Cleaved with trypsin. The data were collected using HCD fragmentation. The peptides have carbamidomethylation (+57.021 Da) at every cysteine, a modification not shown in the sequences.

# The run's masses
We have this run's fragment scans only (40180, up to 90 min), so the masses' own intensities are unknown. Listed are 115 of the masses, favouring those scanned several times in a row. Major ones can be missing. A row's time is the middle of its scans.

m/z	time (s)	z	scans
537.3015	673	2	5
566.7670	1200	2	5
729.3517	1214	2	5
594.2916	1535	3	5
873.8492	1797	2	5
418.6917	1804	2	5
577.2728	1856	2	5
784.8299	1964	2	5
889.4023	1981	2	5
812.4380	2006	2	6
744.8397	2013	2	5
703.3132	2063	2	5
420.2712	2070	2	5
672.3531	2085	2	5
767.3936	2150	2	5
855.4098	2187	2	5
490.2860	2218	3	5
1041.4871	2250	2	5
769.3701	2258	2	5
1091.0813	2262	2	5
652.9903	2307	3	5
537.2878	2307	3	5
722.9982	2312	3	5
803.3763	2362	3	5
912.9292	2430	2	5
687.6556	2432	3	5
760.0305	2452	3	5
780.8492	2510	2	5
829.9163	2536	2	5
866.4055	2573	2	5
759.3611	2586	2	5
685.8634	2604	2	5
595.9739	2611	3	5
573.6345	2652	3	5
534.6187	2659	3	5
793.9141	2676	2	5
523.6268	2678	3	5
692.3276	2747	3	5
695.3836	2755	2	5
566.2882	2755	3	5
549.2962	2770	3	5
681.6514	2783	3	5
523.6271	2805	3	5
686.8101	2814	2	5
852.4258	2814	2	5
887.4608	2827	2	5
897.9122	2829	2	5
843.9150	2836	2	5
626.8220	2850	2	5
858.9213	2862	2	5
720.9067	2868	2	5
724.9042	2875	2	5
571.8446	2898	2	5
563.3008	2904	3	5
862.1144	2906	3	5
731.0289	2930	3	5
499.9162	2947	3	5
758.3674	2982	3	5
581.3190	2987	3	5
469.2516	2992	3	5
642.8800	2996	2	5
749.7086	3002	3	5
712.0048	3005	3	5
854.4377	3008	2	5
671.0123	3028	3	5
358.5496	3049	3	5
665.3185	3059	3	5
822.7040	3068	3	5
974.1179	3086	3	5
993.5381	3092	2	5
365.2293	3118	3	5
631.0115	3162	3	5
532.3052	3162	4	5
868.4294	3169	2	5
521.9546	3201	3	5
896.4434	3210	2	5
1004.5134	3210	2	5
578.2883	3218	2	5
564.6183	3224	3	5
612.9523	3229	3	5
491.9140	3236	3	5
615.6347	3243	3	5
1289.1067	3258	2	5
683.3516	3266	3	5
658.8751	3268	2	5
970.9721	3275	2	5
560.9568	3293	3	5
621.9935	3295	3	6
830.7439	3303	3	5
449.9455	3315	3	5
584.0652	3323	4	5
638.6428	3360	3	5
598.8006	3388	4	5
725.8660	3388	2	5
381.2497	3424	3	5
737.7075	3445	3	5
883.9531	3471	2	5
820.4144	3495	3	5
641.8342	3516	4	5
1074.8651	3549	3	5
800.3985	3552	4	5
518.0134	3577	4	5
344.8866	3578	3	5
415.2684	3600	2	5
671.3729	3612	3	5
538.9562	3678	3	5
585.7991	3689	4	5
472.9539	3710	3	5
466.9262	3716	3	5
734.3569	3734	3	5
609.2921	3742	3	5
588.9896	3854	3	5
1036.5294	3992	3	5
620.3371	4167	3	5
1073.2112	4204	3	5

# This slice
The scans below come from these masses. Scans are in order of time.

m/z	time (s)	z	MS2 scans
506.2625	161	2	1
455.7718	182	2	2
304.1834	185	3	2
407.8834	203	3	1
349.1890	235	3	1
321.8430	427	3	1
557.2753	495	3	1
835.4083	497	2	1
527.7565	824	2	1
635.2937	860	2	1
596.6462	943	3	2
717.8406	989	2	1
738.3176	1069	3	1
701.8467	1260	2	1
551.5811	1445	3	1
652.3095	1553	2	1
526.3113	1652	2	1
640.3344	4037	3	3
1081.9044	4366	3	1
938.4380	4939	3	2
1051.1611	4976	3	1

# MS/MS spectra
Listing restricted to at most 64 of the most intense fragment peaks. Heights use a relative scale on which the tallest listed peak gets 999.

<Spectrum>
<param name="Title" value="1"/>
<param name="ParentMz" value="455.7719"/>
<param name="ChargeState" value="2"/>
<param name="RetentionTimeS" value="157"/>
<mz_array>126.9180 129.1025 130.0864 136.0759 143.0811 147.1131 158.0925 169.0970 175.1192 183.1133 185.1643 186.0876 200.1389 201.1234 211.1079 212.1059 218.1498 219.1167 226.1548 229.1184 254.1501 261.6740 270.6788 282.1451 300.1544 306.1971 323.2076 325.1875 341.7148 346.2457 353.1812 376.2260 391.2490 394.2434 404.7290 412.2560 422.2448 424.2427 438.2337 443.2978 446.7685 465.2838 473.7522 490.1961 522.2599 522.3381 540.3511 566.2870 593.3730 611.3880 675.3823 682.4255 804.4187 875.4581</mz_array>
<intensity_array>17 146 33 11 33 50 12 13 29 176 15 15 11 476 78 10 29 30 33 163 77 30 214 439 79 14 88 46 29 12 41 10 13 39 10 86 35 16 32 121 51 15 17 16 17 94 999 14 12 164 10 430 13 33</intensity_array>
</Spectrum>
Top candidate: EVAAPPKAK, 99%
Marked peaks:
147.1131: y1
218.1498: y2
346.2457: y3
443.2978: y4
540.3511: y5
270.6788: y5(2+)
611.3880: y6
306.1971: y6(2+)
682.4255: y7
341.7148: y7(2+)
391.2490: y8(2+)
229.1184: b2
300.1544: b3
129.1025: y1-18
130.0864: y1-17
200.1389: y2-18
211.1079: b2-18
282.1451: b3-18
353.1812: b4-18
675.3823: b7-18
201.1234: a2
446.7685: precursor-18(2+)
143.0811: int(AA)
169.0970: int(AP)
226.1548: int(PK)
323.2076: int(PPK)
394.2434: int(APPK)

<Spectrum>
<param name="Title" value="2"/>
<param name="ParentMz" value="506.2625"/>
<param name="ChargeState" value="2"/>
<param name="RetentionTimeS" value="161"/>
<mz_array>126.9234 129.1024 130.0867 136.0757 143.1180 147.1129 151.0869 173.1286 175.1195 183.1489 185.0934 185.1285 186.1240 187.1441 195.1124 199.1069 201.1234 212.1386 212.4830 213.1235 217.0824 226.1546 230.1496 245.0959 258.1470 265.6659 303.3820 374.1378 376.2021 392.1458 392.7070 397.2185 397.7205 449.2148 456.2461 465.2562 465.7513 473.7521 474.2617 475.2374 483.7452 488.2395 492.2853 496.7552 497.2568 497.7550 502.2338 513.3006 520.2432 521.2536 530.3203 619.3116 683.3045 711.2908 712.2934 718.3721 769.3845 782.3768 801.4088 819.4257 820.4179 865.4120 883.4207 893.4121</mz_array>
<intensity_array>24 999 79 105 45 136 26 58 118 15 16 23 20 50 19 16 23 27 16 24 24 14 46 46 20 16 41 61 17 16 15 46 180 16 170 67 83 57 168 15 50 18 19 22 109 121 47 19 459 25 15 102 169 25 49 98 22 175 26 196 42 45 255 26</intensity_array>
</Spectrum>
Top candidate: KTVYPM(+15.99)EK, 99%
Marked peaks:
147.1129: y1
520.2432: y4
683.3045: y5
782.3768: y6
883.4207: y7
230.1496: b2
492.2853: b4
865.4120: b7
129.1024: y1-18
130.0867: y1-17
258.1470: y2-18
456.2461: y4-64
502.2338: y4-18
619.3116: y5-64
718.3721: y6-64
819.4257: y7-64
212.1386: b2-18
213.1235: b2-17
801.4088: b7-64
474.2617: precursor-64(2+)
497.2568: precursor-18(2+)
497.7550: precursor-17(2+)
173.1286: int(TV-28)
201.1234: int(TV)
245.0959: int(PM(+15.99))
374.1378: int(PM(+15.99)E)
136.0757: Y immonium

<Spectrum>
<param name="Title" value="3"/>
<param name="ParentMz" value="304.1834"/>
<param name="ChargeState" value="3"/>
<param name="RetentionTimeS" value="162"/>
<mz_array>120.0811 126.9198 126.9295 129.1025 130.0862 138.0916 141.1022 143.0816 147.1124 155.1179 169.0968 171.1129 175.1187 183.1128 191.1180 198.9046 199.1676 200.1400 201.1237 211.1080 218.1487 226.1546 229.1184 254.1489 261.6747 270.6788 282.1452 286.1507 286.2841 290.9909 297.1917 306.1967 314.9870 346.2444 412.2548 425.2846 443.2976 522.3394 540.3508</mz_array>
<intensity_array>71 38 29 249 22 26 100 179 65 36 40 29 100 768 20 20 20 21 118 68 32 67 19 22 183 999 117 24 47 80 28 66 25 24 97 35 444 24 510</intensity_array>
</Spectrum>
Same neutral mass as scan 1, in a different charge state and at about the same time. Shared peaks include that scan's b2, y1, y2, y3, y4, y5, y5(2+) and y6(2+).
Top candidate: EVAAPPKAK, 99%
Marked peaks:
147.1124: y1
218.1487: y2
346.2444: y3
443.2976: y4
540.3508: y5
270.6788: y5(2+)
306.1967: y6(2+)
229.1184: b2
129.1025: y1-18
130.0862: y1-17
200.1400: y2-18
425.2846: y4-18
211.1080: b2-18
282.1452: b3-18
201.1237: a2
141.1022: int(AP-28)
143.0816: int(AA)
169.0968: int(AP)
171.1129: int(VA)
226.1546: int(PK)
297.1917: int(PKA)

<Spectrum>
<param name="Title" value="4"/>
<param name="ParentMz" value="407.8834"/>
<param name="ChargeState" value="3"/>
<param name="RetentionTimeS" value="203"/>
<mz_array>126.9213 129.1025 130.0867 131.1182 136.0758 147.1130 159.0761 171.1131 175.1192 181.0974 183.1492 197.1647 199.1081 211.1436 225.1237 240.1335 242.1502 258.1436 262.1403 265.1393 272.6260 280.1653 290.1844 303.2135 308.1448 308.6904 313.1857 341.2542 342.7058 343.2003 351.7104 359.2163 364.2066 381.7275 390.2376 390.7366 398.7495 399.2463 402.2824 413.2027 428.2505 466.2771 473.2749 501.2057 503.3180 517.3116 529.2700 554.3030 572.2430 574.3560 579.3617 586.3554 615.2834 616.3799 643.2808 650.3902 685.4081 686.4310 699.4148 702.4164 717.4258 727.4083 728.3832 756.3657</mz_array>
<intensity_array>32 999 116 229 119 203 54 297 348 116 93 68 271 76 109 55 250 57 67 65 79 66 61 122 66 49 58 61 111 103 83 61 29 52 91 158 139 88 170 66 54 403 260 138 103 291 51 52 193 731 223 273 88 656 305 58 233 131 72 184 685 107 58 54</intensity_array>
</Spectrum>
Top candidate: GGRDDAALYKR, 99%
Marked peaks:
175.1192: y1
303.2135: y2
466.2771: y3
579.3617: y4
290.1844: y4(2+)
554.3030: y9(2+)
501.2057: b5
572.2430: b6
643.2808: b7
756.3657: b8
615.2834: a7
136.0758: Y immonium

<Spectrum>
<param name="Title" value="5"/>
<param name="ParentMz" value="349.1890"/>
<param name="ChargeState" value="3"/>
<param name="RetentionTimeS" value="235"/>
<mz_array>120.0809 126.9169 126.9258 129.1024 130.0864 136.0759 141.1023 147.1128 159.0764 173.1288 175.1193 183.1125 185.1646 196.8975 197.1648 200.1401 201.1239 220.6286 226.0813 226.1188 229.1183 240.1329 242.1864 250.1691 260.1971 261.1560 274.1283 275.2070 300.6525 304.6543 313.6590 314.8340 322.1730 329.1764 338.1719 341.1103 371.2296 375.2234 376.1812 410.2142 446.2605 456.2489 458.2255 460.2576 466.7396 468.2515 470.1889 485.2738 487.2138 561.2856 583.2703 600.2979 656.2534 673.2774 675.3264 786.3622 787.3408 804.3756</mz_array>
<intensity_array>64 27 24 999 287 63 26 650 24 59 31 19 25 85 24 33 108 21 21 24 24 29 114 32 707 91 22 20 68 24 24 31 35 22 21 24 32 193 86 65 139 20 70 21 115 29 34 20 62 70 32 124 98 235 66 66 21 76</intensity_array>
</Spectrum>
Top candidate: LKENDADIK, 99%
Marked peaks:
147.1128: y1
260.1971: y2
375.2234: y3
446.2605: y4
561.2856: y5
675.3264: y6
338.1719: y6(2+)
804.3756: y7
466.7396: y8(2+)
242.1864: b2
371.2296: b3
485.2738: b4
600.2979: b5
300.6525: b5(2+)
786.3622: b7
129.1024: y1-18
130.0864: y1-17
787.3408: y7-17
458.2255: y8-17(2+)
468.2515: b4-17
583.2703: b5-17
201.1239: int(DI-28)
229.1183: int(DI)
487.2138: int(KEND)

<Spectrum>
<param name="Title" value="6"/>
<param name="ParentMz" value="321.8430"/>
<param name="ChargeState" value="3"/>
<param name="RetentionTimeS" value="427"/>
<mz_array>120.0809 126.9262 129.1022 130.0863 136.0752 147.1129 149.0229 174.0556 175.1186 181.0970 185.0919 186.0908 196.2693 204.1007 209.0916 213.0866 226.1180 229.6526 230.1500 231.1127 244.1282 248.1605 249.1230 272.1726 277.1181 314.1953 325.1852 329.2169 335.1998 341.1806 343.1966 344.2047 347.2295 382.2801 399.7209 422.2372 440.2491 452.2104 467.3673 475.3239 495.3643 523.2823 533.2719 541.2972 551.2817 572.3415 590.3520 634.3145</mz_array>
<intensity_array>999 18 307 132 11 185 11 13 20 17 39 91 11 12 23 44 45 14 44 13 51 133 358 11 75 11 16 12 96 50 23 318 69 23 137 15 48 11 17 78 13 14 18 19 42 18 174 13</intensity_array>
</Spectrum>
Top candidate: FEPDKVTK, 99%
Marked peaks:
147.1129: y1
248.1605: y2
347.2295: y3
475.3239: y4
590.3520: y5
344.2047: y6(2+)
277.1181: b2
129.1022: y1-18
130.0863: y1-17
230.1500: y2-18
329.2169: y3-18
229.6526: y4-17(2+)
572.3415: y5-18
335.1998: y6-18(2+)
399.7209: y7-18(2+)
249.1230: a2
185.0919: int(PD-28)
213.0866: int(PD)
244.1282: int(DK)
341.1806: int(PDK)
343.1966: int(DKV)
440.2491: int(PDKV)
541.2972: int(PDKVT)
120.0809: F immonium

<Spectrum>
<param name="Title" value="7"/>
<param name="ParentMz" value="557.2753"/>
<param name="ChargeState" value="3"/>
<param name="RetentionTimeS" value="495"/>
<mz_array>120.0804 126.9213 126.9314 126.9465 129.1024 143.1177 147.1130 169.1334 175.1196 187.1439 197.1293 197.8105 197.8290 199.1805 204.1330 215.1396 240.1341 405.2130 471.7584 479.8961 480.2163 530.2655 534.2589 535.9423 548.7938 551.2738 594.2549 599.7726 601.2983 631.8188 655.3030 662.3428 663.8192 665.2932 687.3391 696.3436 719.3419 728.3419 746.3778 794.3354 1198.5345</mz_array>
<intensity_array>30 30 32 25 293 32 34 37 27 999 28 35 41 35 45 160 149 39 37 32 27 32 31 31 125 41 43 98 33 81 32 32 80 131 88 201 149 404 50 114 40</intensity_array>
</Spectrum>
Top candidate: TIEKFEKEANEM(+15.99)GK, 99%
Marked peaks:
147.1130: y1
204.1330: y2
480.2163: y4
594.2549: y5
665.2932: y6
794.3354: y7
1198.5345: y10
599.7726: y10(2+)
663.8192: y11(2+)
728.3419: y12(2+)
215.1396: b2
129.1024: y1-18
631.8188: y11-64(2+)
655.3030: y11-17(2+)
696.3436: y12-64(2+)
719.3419: y12-18(2+)
197.1293: b2-18
530.2655: b9-17(2+)
187.1439: a2
535.9423: precursor-64(3+)
551.2738: precursor-18(3+)
405.2130: int(EKF)
534.2589: int(EKFE)
120.0804: F immonium

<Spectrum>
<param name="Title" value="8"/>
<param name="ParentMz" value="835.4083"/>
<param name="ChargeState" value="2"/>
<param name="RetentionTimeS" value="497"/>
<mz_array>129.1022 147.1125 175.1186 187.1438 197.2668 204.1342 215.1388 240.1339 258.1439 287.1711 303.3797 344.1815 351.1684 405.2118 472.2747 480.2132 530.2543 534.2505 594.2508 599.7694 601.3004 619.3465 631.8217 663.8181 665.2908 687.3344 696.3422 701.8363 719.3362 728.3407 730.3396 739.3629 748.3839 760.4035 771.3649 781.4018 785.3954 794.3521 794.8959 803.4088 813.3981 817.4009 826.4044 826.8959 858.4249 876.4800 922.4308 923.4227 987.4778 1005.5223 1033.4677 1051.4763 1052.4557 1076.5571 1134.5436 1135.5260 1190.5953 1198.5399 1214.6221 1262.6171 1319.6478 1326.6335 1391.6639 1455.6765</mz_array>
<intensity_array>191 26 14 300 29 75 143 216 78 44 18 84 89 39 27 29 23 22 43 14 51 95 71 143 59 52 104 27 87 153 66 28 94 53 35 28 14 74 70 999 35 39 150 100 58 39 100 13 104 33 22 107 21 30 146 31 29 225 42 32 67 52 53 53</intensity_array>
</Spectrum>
The same neutral mass as scan 7, in a different charge state and at about the same time. Shared peaks include scan 7's y2, y4, y5, y6, y10, y10(2+), y11(2+) and y12(2+).
Top candidate: TIEKFEKEANEM(+15.99)GK, 99%
Marked peaks:
147.1125: y1
204.1342: y2
351.1684: y3
480.2132: y4
594.2508: y5
665.2908: y6
922.4308: y8
1051.4763: y9
1198.5399: y10
599.7694: y10(2+)
1326.6335: y11
663.8181: y11(2+)
1455.6765: y12
728.3407: y12(2+)
215.1388: b2
344.1815: b3
472.2747: b4
619.3465: b5
748.3839: b6
876.4800: b7
1005.5223: b8
1076.5571: b9
1190.5953: b10
1319.6478: b11
129.1022: y1-18
287.1711: y3-64
530.2543: y5-64
730.3396: y7-64
858.4249: y8-64
987.4778: y9-64
1033.4677: y9-18
1134.5436: y10-64
631.8217: y11-64(2+)
696.3422: y12-64(2+)
719.3362: y12-18(2+)
187.1438: a2
803.4088: precursor-64(2+)
826.4044: precursor-18(2+)
826.8959: precursor-17(2+)
240.1339: int(EK-18)
258.1439: int(EK)
405.2118: int(EKF)

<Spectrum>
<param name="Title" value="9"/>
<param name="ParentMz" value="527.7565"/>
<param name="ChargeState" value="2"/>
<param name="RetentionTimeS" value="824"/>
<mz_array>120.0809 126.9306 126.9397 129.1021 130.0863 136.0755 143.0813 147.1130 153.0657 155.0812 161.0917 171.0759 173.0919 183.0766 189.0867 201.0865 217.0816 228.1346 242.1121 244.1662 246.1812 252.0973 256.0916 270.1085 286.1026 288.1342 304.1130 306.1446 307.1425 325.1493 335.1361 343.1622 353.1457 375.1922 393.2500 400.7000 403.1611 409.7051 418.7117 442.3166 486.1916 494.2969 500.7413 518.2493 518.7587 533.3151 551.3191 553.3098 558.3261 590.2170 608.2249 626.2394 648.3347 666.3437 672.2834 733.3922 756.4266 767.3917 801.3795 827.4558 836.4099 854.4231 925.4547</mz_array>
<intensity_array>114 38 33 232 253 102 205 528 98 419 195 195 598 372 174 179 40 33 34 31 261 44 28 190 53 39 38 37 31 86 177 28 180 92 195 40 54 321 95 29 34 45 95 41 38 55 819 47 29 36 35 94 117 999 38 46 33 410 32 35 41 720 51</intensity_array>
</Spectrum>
Top candidate: EASTDGTFVK, 99%
Marked peaks:
147.1130: y1
246.1812: y2
393.2500: y3
494.2969: y4
551.3191: y5
666.3437: y6
767.3917: y7
854.4231: y8
925.4547: y9
201.0865: b2
129.1021: y1-18
130.0863: y1-17
648.3347: y6-18
375.1922: y7-18(2+)
836.4099: y8-18
418.7117: y8-18(2+)
183.0766: b2-18
270.1085: b3-18
173.0919: a2
161.0917: int(ST-28)
171.0759: int(ST-18)
189.0867: int(ST)
217.0816: int(TD)
286.1026: int(STD-18)
288.1342: int(GTF-18)
304.1130: int(STD)
306.1446: int(GTF)
120.0809: F immonium

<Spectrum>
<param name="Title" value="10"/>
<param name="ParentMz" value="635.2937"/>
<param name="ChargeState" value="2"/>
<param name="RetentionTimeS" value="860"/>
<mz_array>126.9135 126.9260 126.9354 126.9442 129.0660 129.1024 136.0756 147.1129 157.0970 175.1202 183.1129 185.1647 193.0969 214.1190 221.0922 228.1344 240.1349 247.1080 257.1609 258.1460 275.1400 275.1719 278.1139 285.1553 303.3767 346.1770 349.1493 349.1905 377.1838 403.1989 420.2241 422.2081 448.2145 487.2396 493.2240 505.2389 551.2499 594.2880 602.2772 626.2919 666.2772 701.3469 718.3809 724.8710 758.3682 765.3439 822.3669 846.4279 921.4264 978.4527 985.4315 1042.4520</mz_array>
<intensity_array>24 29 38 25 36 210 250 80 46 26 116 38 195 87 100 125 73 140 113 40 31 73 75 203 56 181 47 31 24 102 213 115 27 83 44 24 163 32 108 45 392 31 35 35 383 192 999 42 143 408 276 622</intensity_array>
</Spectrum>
Top candidate: AGVGYGVDEM(+15.99)QK, 99%
Marked peaks:
147.1129: y1
275.1719: y2
422.2081: y3
551.2499: y4
666.2772: y5
765.3439: y6
822.3669: y7
985.4315: y8
493.2240: y8(2+)
1042.4520: y9
129.0660: b2
228.1344: b3
285.1553: b4
448.2145: b5
505.2389: b6
129.1024: y1-18
257.1609: y2-18
258.1460: y2-17
602.2772: y5-64
701.3469: y6-64
758.3682: y7-64
921.4264: y8-64
978.4527: y9-64
420.2241: a5
626.2919: precursor-18(2+)
157.0970: int(GV)
193.0969: int(GY-28)
214.1190: int(GVG)
221.0922: int(GY)
278.1139: int(GYG)
377.1838: int(GVGY)
136.0756: Y immonium

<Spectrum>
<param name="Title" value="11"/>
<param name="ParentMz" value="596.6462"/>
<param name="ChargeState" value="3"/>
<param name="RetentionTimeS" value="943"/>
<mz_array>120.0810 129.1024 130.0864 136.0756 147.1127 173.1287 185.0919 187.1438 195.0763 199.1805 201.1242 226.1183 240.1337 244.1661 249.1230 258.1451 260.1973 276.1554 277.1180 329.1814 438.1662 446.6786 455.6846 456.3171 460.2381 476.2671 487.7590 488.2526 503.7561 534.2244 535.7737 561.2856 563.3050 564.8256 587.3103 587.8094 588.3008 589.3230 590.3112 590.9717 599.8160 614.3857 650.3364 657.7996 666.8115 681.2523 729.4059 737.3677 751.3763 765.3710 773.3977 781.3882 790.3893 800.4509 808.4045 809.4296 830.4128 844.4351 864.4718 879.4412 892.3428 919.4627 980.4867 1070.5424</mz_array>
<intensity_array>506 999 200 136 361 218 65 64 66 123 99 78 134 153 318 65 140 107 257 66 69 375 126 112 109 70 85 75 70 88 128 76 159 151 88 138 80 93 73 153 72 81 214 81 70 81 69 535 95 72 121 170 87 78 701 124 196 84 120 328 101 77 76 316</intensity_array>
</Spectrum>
Top candidate: KNFAEKPEDDGTPVIK, 99%
Marked peaks:
147.1127: y1
260.1973: y2
456.3171: y4
614.3857: y6
729.4059: y7
844.4351: y8
1070.5424: y10
535.7737: y10(2+)
599.8160: y11(2+)
773.3977: y14(2+)
830.4128: y15(2+)
666.8115: b12(2+)
129.1024: y1-18
130.0864: y1-17
226.1183: b2-17
657.7996: b12-18(2+)
590.9717: precursor-17(3+)
329.1814: int(AEK)
120.0810: F immonium

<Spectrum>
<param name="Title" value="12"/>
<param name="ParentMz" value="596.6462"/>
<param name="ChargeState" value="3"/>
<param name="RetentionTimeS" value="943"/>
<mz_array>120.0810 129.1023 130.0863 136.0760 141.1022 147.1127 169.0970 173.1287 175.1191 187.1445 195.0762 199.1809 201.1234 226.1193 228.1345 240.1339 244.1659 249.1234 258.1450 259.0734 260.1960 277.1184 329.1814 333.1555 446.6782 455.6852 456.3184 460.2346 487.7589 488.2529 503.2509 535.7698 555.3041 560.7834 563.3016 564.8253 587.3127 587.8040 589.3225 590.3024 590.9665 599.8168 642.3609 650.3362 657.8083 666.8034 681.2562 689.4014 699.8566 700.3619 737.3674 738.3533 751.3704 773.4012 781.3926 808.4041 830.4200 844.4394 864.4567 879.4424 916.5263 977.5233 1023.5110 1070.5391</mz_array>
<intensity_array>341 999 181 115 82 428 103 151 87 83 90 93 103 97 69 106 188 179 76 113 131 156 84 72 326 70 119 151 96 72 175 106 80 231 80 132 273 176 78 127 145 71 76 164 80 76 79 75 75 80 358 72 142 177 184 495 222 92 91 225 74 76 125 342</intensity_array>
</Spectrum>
The same precursor as scan 11 and at about the same time. Shared peaks include scan 11's y2, y4, y8, y10, y10(2+), y11(2+), y14(2+) and y15(2+).
Top candidate: KNFAEKPEDDGTPVIK, 99%
Marked peaks:
147.1127: y1
260.1960: y2
456.3184: y4
844.4394: y8
1070.5391: y10
535.7698: y10(2+)
599.8168: y11(2+)
699.8566: y13(2+)
773.4012: y14(2+)
830.4200: y15(2+)
590.3024: b5
666.8034: b12(2+)
129.1023: y1-18
130.0863: y1-17
226.1193: b2-17
657.8083: b12-18(2+)
590.9665: precursor-17(3+)
329.1814: int(AEK)
333.1555: int(NFA)
120.0810: F immonium
700.3619: y13(2+) M+1

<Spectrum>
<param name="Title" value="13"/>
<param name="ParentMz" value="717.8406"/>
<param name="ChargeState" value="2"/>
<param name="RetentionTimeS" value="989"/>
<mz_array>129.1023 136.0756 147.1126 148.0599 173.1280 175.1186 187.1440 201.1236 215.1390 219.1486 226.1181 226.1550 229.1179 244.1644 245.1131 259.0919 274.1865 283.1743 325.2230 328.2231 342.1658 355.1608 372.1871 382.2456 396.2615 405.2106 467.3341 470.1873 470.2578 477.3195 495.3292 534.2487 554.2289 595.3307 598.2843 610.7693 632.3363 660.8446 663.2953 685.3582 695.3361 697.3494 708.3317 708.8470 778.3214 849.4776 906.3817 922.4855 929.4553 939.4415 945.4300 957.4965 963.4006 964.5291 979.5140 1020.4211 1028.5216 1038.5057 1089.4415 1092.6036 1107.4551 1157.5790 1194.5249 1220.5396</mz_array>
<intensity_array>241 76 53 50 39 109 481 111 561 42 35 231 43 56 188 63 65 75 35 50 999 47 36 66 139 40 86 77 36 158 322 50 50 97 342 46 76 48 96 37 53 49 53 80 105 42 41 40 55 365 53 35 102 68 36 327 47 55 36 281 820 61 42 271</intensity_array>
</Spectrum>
Top candidate: TLISGGQDEETER, 99%
Marked peaks:
175.1186: y1
405.2106: y3
534.2487: y4
663.2953: y5
778.3214: y6
906.3817: y7
963.4006: y8
1020.4211: y9
1107.4551: y10
554.2289: y10(2+)
1220.5396: y11
610.7693: y11(2+)
215.1390: b2
328.2231: b3
1089.4415: y10-18
187.1440: a2

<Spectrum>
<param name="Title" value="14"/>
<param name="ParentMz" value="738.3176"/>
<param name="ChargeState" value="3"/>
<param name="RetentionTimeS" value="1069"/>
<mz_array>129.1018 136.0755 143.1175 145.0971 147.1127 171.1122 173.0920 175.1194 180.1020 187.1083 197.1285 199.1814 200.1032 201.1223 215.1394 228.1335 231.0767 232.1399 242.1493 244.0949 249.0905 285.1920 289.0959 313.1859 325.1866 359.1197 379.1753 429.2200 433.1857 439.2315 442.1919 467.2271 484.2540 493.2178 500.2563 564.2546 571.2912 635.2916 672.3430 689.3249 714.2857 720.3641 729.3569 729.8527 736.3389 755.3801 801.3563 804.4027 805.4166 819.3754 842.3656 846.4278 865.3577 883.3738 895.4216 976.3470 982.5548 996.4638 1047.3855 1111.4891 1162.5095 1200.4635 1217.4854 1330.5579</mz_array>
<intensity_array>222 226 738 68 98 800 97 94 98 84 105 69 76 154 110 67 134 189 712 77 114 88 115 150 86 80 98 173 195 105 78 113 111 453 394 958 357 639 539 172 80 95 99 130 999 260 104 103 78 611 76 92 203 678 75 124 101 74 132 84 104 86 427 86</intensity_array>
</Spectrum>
Top candidate: AVAAGNSCQQDDIM(+15.99)TAANM(+15.99)GR, 99%
Marked peaks:
175.1194: y1
232.1399: y2
379.1753: y3
493.2178: y4
564.2546: y5
635.2916: y6
736.3389: y7
883.3738: y8
442.1919: y8(2+)
996.4638: y9
1111.4891: y10
865.3577: y15(2+)
171.1122: b2
242.1493: b3
313.1859: b4
484.2540: b6
1217.4854: b12
1330.5579: b13
429.2200: y4-64
500.2563: y5-64
571.2912: y6-64
672.3430: y7-64
819.3754: y8-64
433.1857: y8-18(2+)
1162.5095: y11-64
467.2271: b6-17
714.2857: b8-17
1200.4635: b12-17
143.1175: a2
285.1920: a4
145.0971: int(TA-28)
173.0920: int(TA)
200.1032: int(AAG)
249.0905: int(M(+15.99)T)
289.0959: int(CQ)
359.1197: int(QDD)

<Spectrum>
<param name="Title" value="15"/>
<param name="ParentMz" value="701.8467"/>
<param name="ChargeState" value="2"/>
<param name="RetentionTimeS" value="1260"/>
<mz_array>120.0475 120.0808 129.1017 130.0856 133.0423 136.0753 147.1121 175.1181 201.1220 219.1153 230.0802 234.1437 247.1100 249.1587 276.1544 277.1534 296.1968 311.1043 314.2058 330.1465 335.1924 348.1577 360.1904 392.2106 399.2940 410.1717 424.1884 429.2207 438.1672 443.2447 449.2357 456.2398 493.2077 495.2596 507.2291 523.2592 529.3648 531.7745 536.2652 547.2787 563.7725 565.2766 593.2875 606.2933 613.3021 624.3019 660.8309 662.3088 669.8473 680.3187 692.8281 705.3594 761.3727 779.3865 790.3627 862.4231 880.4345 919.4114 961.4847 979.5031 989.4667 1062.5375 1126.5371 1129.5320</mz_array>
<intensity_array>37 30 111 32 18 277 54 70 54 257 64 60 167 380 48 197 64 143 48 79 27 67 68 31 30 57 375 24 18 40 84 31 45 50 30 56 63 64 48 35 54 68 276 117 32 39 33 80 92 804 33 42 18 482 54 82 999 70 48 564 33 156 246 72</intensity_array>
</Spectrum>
Top candidate: LYM(+15.99)VTVSGSGGTSK, 75%
Marked peaks:
147.1121: y1
234.1437: y2
335.1924: y3
392.2106: y4
449.2357: y5
536.2652: y6
593.2875: y7
680.3187: y8
779.3865: y9
880.4345: y10
979.5031: y11
1126.5371: y12
563.7725: y12(2+)
277.1534: b2
424.1884: b3
523.2592: b4
624.3019: b5
129.1017: y1-18
130.0856: y1-17
662.3088: y8-18
761.3727: y9-18
862.4231: y10-18
961.4847: y11-18
1062.5375: y12-64
531.7745: y12-64(2+)
360.1904: b3-64
606.2933: b5-18
705.3594: b6-18
249.1587: a2
495.2596: a4
669.8473: precursor-64(2+)
201.1220: int(VT)
219.1153: int(M(+15.99)V-28)
247.1100: int(M(+15.99)V)
311.1043: int(YM(+15.99))
330.1465: int(M(+15.99)VT-18)
348.1577: int(M(+15.99)VT)
410.1717: int(YM(+15.99)V)
136.0753: Y immonium

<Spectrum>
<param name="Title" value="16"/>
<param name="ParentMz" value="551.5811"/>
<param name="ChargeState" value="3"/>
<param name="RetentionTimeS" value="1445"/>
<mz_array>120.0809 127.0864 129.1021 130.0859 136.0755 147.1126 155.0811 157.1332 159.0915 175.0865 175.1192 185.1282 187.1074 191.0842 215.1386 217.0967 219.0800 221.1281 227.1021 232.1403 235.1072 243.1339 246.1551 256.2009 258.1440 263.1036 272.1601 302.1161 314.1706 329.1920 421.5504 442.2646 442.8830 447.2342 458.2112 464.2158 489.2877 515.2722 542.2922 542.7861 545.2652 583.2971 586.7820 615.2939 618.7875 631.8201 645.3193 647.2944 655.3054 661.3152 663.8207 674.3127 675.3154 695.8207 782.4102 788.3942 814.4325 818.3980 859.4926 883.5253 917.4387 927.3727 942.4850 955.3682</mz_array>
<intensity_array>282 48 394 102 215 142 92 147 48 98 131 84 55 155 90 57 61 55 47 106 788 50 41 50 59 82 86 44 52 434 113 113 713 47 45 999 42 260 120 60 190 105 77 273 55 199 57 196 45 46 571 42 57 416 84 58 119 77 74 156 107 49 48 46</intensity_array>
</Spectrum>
Top candidate: DFPGM(+15.99)M(+15.99)QGGGKWPGR, 99%
Marked peaks:
175.1192: y1
232.1403: y2
329.1920: y3
515.2722: y4
258.1440: y4(2+)
814.4325: y8
942.4850: y9
545.2652: y10(2+)
618.7875: y11(2+)
647.2944: y12(2+)
695.8207: y13(2+)
464.2158: y13(3+)
263.1036: b2
586.7820: y11-64(2+)
615.2939: y12-64(2+)
663.8207: y13-64(2+)
235.1072: a2
302.1161: int(PGM(+15.99))
120.0809: F immonium
159.0915: W immonium

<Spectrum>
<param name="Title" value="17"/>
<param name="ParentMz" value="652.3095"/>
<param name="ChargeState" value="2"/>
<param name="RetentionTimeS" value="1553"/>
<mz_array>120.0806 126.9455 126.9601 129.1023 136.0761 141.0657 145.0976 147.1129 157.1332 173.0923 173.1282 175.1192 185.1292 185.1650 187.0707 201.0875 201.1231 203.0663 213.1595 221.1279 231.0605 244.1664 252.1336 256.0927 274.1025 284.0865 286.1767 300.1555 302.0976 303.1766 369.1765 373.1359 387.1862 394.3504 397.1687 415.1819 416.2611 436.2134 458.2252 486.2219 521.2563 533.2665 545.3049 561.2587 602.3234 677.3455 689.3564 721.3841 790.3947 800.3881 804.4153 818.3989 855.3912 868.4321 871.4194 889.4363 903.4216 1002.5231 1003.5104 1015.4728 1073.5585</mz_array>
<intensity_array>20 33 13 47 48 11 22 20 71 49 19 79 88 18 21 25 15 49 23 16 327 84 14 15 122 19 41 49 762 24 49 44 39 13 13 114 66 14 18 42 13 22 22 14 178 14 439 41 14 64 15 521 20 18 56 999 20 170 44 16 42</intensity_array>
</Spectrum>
Top candidate: DDALAESGELQR, 99%
Marked peaks:
175.1192: y1
303.1766: y2
416.2611: y3
545.3049: y4
602.3234: y5
689.3564: y6
818.3989: y7
889.4363: y8
1002.5231: y9
1073.5585: y10
231.0605: b2
302.0976: b3
415.1819: b4
486.2219: b5
800.3881: y7-18
871.4194: y8-18
436.2134: y8-18(2+)
284.0865: b3-18
397.1687: b4-18
203.0663: a2
274.1025: a3
387.1862: a4
458.2252: a5
157.1332: int(AL-28)
173.0923: int(AE-28)
185.1292: int(AL)
187.0707: int(DA)
201.0875: int(AE)
300.1555: int(DAL)

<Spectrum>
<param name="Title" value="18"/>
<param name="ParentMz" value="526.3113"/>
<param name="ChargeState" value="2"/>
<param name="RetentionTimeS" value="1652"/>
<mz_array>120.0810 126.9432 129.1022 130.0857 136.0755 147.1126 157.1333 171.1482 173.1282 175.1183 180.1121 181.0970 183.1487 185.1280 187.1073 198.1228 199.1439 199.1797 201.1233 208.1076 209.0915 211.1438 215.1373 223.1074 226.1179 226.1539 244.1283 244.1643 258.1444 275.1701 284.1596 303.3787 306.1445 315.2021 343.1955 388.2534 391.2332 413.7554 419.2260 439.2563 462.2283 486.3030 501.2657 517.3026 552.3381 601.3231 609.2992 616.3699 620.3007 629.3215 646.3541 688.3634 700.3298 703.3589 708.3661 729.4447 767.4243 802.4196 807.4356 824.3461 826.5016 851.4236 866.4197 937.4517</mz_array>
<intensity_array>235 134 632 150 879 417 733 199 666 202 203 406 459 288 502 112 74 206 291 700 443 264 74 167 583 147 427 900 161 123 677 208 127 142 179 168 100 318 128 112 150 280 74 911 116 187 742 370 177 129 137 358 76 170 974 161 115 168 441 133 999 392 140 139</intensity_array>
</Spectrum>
Top candidate: QPPLVELQK, 99%
Marked peaks:
147.1126: y1
275.1701: y2
388.2534: y3
517.3026: y4
616.3699: y5
729.4447: y6
826.5016: y7
413.7554: y7(2+)
226.1179: b2
129.1022: y1-18
130.0857: y1-17
258.1444: y2-17
208.1076: b2-18
209.0915: b2-17
306.1445: b3-17
419.2260: b4-17
646.3541: b6-18
198.1228: a2
439.2563: int(PLVE)
552.3381: int(PLVEL)

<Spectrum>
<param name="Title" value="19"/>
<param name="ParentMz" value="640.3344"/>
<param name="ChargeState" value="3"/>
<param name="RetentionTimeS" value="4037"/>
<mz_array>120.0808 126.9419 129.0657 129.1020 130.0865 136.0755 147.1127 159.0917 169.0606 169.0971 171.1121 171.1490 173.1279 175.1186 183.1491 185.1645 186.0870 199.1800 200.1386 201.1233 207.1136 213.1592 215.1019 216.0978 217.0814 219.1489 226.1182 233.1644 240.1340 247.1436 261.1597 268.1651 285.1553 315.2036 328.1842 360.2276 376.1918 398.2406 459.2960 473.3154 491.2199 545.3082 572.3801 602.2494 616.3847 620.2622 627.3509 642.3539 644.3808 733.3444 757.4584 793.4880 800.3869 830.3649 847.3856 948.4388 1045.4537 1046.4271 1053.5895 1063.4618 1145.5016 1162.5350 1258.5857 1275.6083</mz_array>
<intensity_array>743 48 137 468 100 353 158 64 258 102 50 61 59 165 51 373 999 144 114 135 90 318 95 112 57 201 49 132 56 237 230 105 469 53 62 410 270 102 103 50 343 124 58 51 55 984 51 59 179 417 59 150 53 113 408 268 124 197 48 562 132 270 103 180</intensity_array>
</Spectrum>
Top candidate: GQVLFVLVDTNIEDNSR, 99%
Marked peaks:
175.1186: y1
376.1918: y3
491.2199: y4
620.2622: y5
733.3444: y6
847.3856: y7
948.4388: y8
1063.4618: y9
1162.5350: y10
1275.6083: y11
186.0870: b2
285.1553: b3
398.2406: b4
545.3082: b5
644.3808: b6
757.4584: b7
602.2494: y5-18
830.3649: y7-17
1045.4537: y9-18
1046.4271: y9-17
1145.5016: y10-17
1258.5857: y11-17
169.0606: b2-17
627.3509: b6-17
616.3847: a6
185.1645: int(VL-28)
213.1592: int(VL)
215.1019: int(VD)
216.0978: int(TN)
217.0814: int(DT)
219.1489: int(FV-28)
233.1644: int(LF-28)
247.1436: int(FV)
261.1597: int(LF)
328.1842: int(LVD)
360.2276: int(VLF)
459.2960: int(VLFV)
120.0808: F immonium

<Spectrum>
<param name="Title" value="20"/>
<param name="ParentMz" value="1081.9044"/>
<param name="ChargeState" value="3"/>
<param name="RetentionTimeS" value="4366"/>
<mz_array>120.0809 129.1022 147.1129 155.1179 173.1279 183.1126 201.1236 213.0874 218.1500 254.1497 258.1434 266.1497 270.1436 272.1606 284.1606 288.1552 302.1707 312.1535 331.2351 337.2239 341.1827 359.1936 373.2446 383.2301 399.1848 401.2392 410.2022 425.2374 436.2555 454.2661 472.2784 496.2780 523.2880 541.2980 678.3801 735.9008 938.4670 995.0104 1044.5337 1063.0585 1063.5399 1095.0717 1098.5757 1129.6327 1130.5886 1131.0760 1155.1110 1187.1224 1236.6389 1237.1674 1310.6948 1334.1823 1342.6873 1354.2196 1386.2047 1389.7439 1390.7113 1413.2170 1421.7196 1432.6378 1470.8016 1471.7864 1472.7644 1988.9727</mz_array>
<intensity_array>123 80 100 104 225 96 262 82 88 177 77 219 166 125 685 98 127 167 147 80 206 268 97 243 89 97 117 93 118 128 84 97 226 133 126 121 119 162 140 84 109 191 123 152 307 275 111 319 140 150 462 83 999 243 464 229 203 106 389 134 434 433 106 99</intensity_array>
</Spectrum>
Top candidate: LSTVASPDVLATVLEEM(+15.99)PPFPERESSILAK at M+1, 99%
Marked peaks:
147.1129: y1
218.1500: y2
331.2351: y3
1129.6327: y10
1470.8016: y13
735.9008: y13(2+)
938.4670: y16(2+)
1988.9727: y17
995.0104: y17(2+)
1044.5337: y18(2+)
1095.0717: y19(2+)
1130.5886: y20(2+)
1187.1224: y21(2+)
1236.6389: y22(2+)
1342.6873: y24(2+)
1386.2047: y25(2+)
1421.7196: y26(2+)
201.1236: b2
302.1707: b3
401.2392: b4
472.2784: b5
129.1022: y1-18
678.3801: y12-18(2+)
1063.0585: y19-64(2+)
1098.5757: y20-64(2+)
1310.6948: y24-64(2+)
1334.1823: y24-17(2+)
1354.2196: y25-64(2+)
1413.2170: y26-17(2+)
183.1126: b2-18
284.1606: b3-18
383.2301: b4-18
454.2661: b5-18
541.2980: b6-18
173.1279: a2
373.2446: a4
213.0874: int(PD)
254.1497: int(TVA-18)
258.1434: int(VAS)
270.1436: int(STV-18)
272.1606: int(TVA)
288.1552: int(STV)
312.1535: int(PDV)
359.1936: int(STVA)
399.1848: int(SPDV)
425.2374: int(PDVL)
496.2780: int(PDVLA)
120.0809: F immonium

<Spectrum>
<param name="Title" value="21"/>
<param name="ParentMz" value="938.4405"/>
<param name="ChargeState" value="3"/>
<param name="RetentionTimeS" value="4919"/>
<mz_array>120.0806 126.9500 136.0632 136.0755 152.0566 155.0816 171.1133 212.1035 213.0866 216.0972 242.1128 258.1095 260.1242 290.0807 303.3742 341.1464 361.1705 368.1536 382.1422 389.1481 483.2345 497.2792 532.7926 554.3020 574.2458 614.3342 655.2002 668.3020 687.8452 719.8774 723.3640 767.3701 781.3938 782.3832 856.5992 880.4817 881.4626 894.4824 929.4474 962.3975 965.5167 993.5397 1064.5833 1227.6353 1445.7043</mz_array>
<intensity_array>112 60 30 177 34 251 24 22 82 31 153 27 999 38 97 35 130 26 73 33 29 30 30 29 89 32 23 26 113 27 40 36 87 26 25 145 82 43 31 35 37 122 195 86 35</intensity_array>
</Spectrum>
Top candidate: VPAAGWGQILAYM(+15.99)AFCEVSQEQTPGS, 90%
Marked peaks:
260.1242: y3
361.1705: y4
767.3701: b8
880.4817: b9
993.5397: b10
1064.5833: b11
1227.6353: b12
1445.7043: b14
242.1128: y3-18
155.0816: int(PG)
216.0972: int(SQ)
290.0807: int(CE)
382.1422: int(AYM(+15.99))
389.1481: int(CEV)
483.2345: int(PAAGW)
120.0806: F immonium
136.0755: Y immonium

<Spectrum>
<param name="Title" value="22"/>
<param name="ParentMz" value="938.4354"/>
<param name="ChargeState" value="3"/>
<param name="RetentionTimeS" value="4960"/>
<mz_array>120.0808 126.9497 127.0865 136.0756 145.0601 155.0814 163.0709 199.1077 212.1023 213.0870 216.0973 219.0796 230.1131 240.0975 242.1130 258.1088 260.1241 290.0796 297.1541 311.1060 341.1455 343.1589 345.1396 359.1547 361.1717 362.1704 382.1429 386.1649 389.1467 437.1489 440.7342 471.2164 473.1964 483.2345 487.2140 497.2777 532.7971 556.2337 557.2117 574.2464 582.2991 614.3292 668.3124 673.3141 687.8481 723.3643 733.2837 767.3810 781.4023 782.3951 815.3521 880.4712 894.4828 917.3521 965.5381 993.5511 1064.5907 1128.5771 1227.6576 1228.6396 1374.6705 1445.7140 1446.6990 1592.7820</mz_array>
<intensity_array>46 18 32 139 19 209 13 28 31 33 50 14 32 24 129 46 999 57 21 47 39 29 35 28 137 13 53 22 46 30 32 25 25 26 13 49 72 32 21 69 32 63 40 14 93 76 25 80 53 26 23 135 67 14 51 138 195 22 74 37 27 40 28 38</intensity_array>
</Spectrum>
Same precursor as scan 21. Shared peaks include that scan's b8, b9, b10, b11, b12, b14, y3 and y4.
Top candidate: VPAAGWGQILAYM(+15.99)AFCEVSQEQTPGS, 90%
Marked peaks:
163.0709: y2
260.1241: y3
361.1717: y4
582.2991: b6
767.3810: b8
880.4712: b9
993.5511: b10
1064.5907: b11
1227.6576: b12
1374.6705: b13
1445.7140: b14
1592.7820: b15
145.0601: y2-18
242.1130: y3-18
343.1589: y4-18
471.2164: y5-18
815.3521: y8-18
127.0865: int(PG-28)
155.0814: int(PG)
199.1077: int(TP)
212.1023: int(QT-18)
216.0973: int(SQ)
219.0796: int(M(+15.99)A)
230.1131: int(QT)
240.0975: int(QE-18)
258.1088: int(QE)
290.0796: int(CE)
297.1541: int(PAAG)
311.1060: int(YM(+15.99))
341.1455: int(EQT-18)
345.1396: int(SQE)
359.1547: int(EQT)
382.1429: int(AYM(+15.99))
386.1649: int(QEQ)
389.1467: int(CEV)
437.1489: int(FCE)
473.1964: int(SQEQ)
483.2345: int(PAAGW)
487.2140: int(QEQT)
120.0808: F immonium
136.0756: Y immonium

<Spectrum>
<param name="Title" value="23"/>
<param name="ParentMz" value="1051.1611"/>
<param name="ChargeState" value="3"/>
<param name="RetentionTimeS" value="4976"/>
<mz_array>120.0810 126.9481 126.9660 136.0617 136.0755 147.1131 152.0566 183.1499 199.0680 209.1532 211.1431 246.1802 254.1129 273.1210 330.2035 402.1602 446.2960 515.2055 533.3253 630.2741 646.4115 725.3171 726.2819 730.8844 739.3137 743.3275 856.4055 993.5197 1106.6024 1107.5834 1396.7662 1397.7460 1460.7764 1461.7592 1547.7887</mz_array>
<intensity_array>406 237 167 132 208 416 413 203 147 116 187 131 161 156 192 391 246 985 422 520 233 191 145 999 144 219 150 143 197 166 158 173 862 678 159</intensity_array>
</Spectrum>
Top candidate: (+42.01)-ATGNELDLAEEM(+15.99)ANSSPEQAM(+15.99)ELLSSIVK, 90%
Marked peaks:
147.1131: y1
246.1802: y2
446.2960: y4
533.3253: y5
646.4115: y6
1106.6024: y10
1460.7764: y13
730.8844: y13(2+)
1547.7887: y14
515.2055: b5
743.3275: b7
856.4055: b8
1396.7662: y13-64
254.1129: b3-18
725.3171: b7-18
726.2819: b7-17
273.1210: int(TGN)
402.1602: int(TGNE)

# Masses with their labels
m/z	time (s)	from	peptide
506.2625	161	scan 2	KTVYPM(+15.99)EK
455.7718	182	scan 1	EVAAPPKAK
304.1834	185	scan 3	EVAAPPKAK
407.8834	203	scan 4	GGRDDAALYKR
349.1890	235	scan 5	LKENDADIK
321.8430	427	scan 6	FEPDKVTK
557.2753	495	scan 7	TIEKFEKEANEM(+15.99)GK
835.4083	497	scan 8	TIEKFEKEANEM(+15.99)GK
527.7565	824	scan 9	EASTDGTFVK
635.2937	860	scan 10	AGVGYGVDEM(+15.99)QK
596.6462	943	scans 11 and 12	KNFAEKPEDDGTPVIK
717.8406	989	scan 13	TLISGGQDEETER
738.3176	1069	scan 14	AVAAGNSCQQDDIM(+15.99)TAANM(+15.99)GR
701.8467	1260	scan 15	LYM(+15.99)VTVSGSGGTSK (uncertain)
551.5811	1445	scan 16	DFPGM(+15.99)M(+15.99)QGGGKWPGR
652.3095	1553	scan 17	DDALAESGELQR
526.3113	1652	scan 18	QPPLVELQK
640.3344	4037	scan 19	GQVLFVLVDTNIEDNSR
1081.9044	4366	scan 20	LSTVASPDVLATVLEEM(+15.99)PPFPERESSILAK at M+1
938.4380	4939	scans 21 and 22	VPAAGWGQILAYM(+15.99)AFCEVSQEQTPGS
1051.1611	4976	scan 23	(+42.01)-ATGNELDLAEEM(+15.99)ANSSPEQAM(+15.99)ELLSSIVK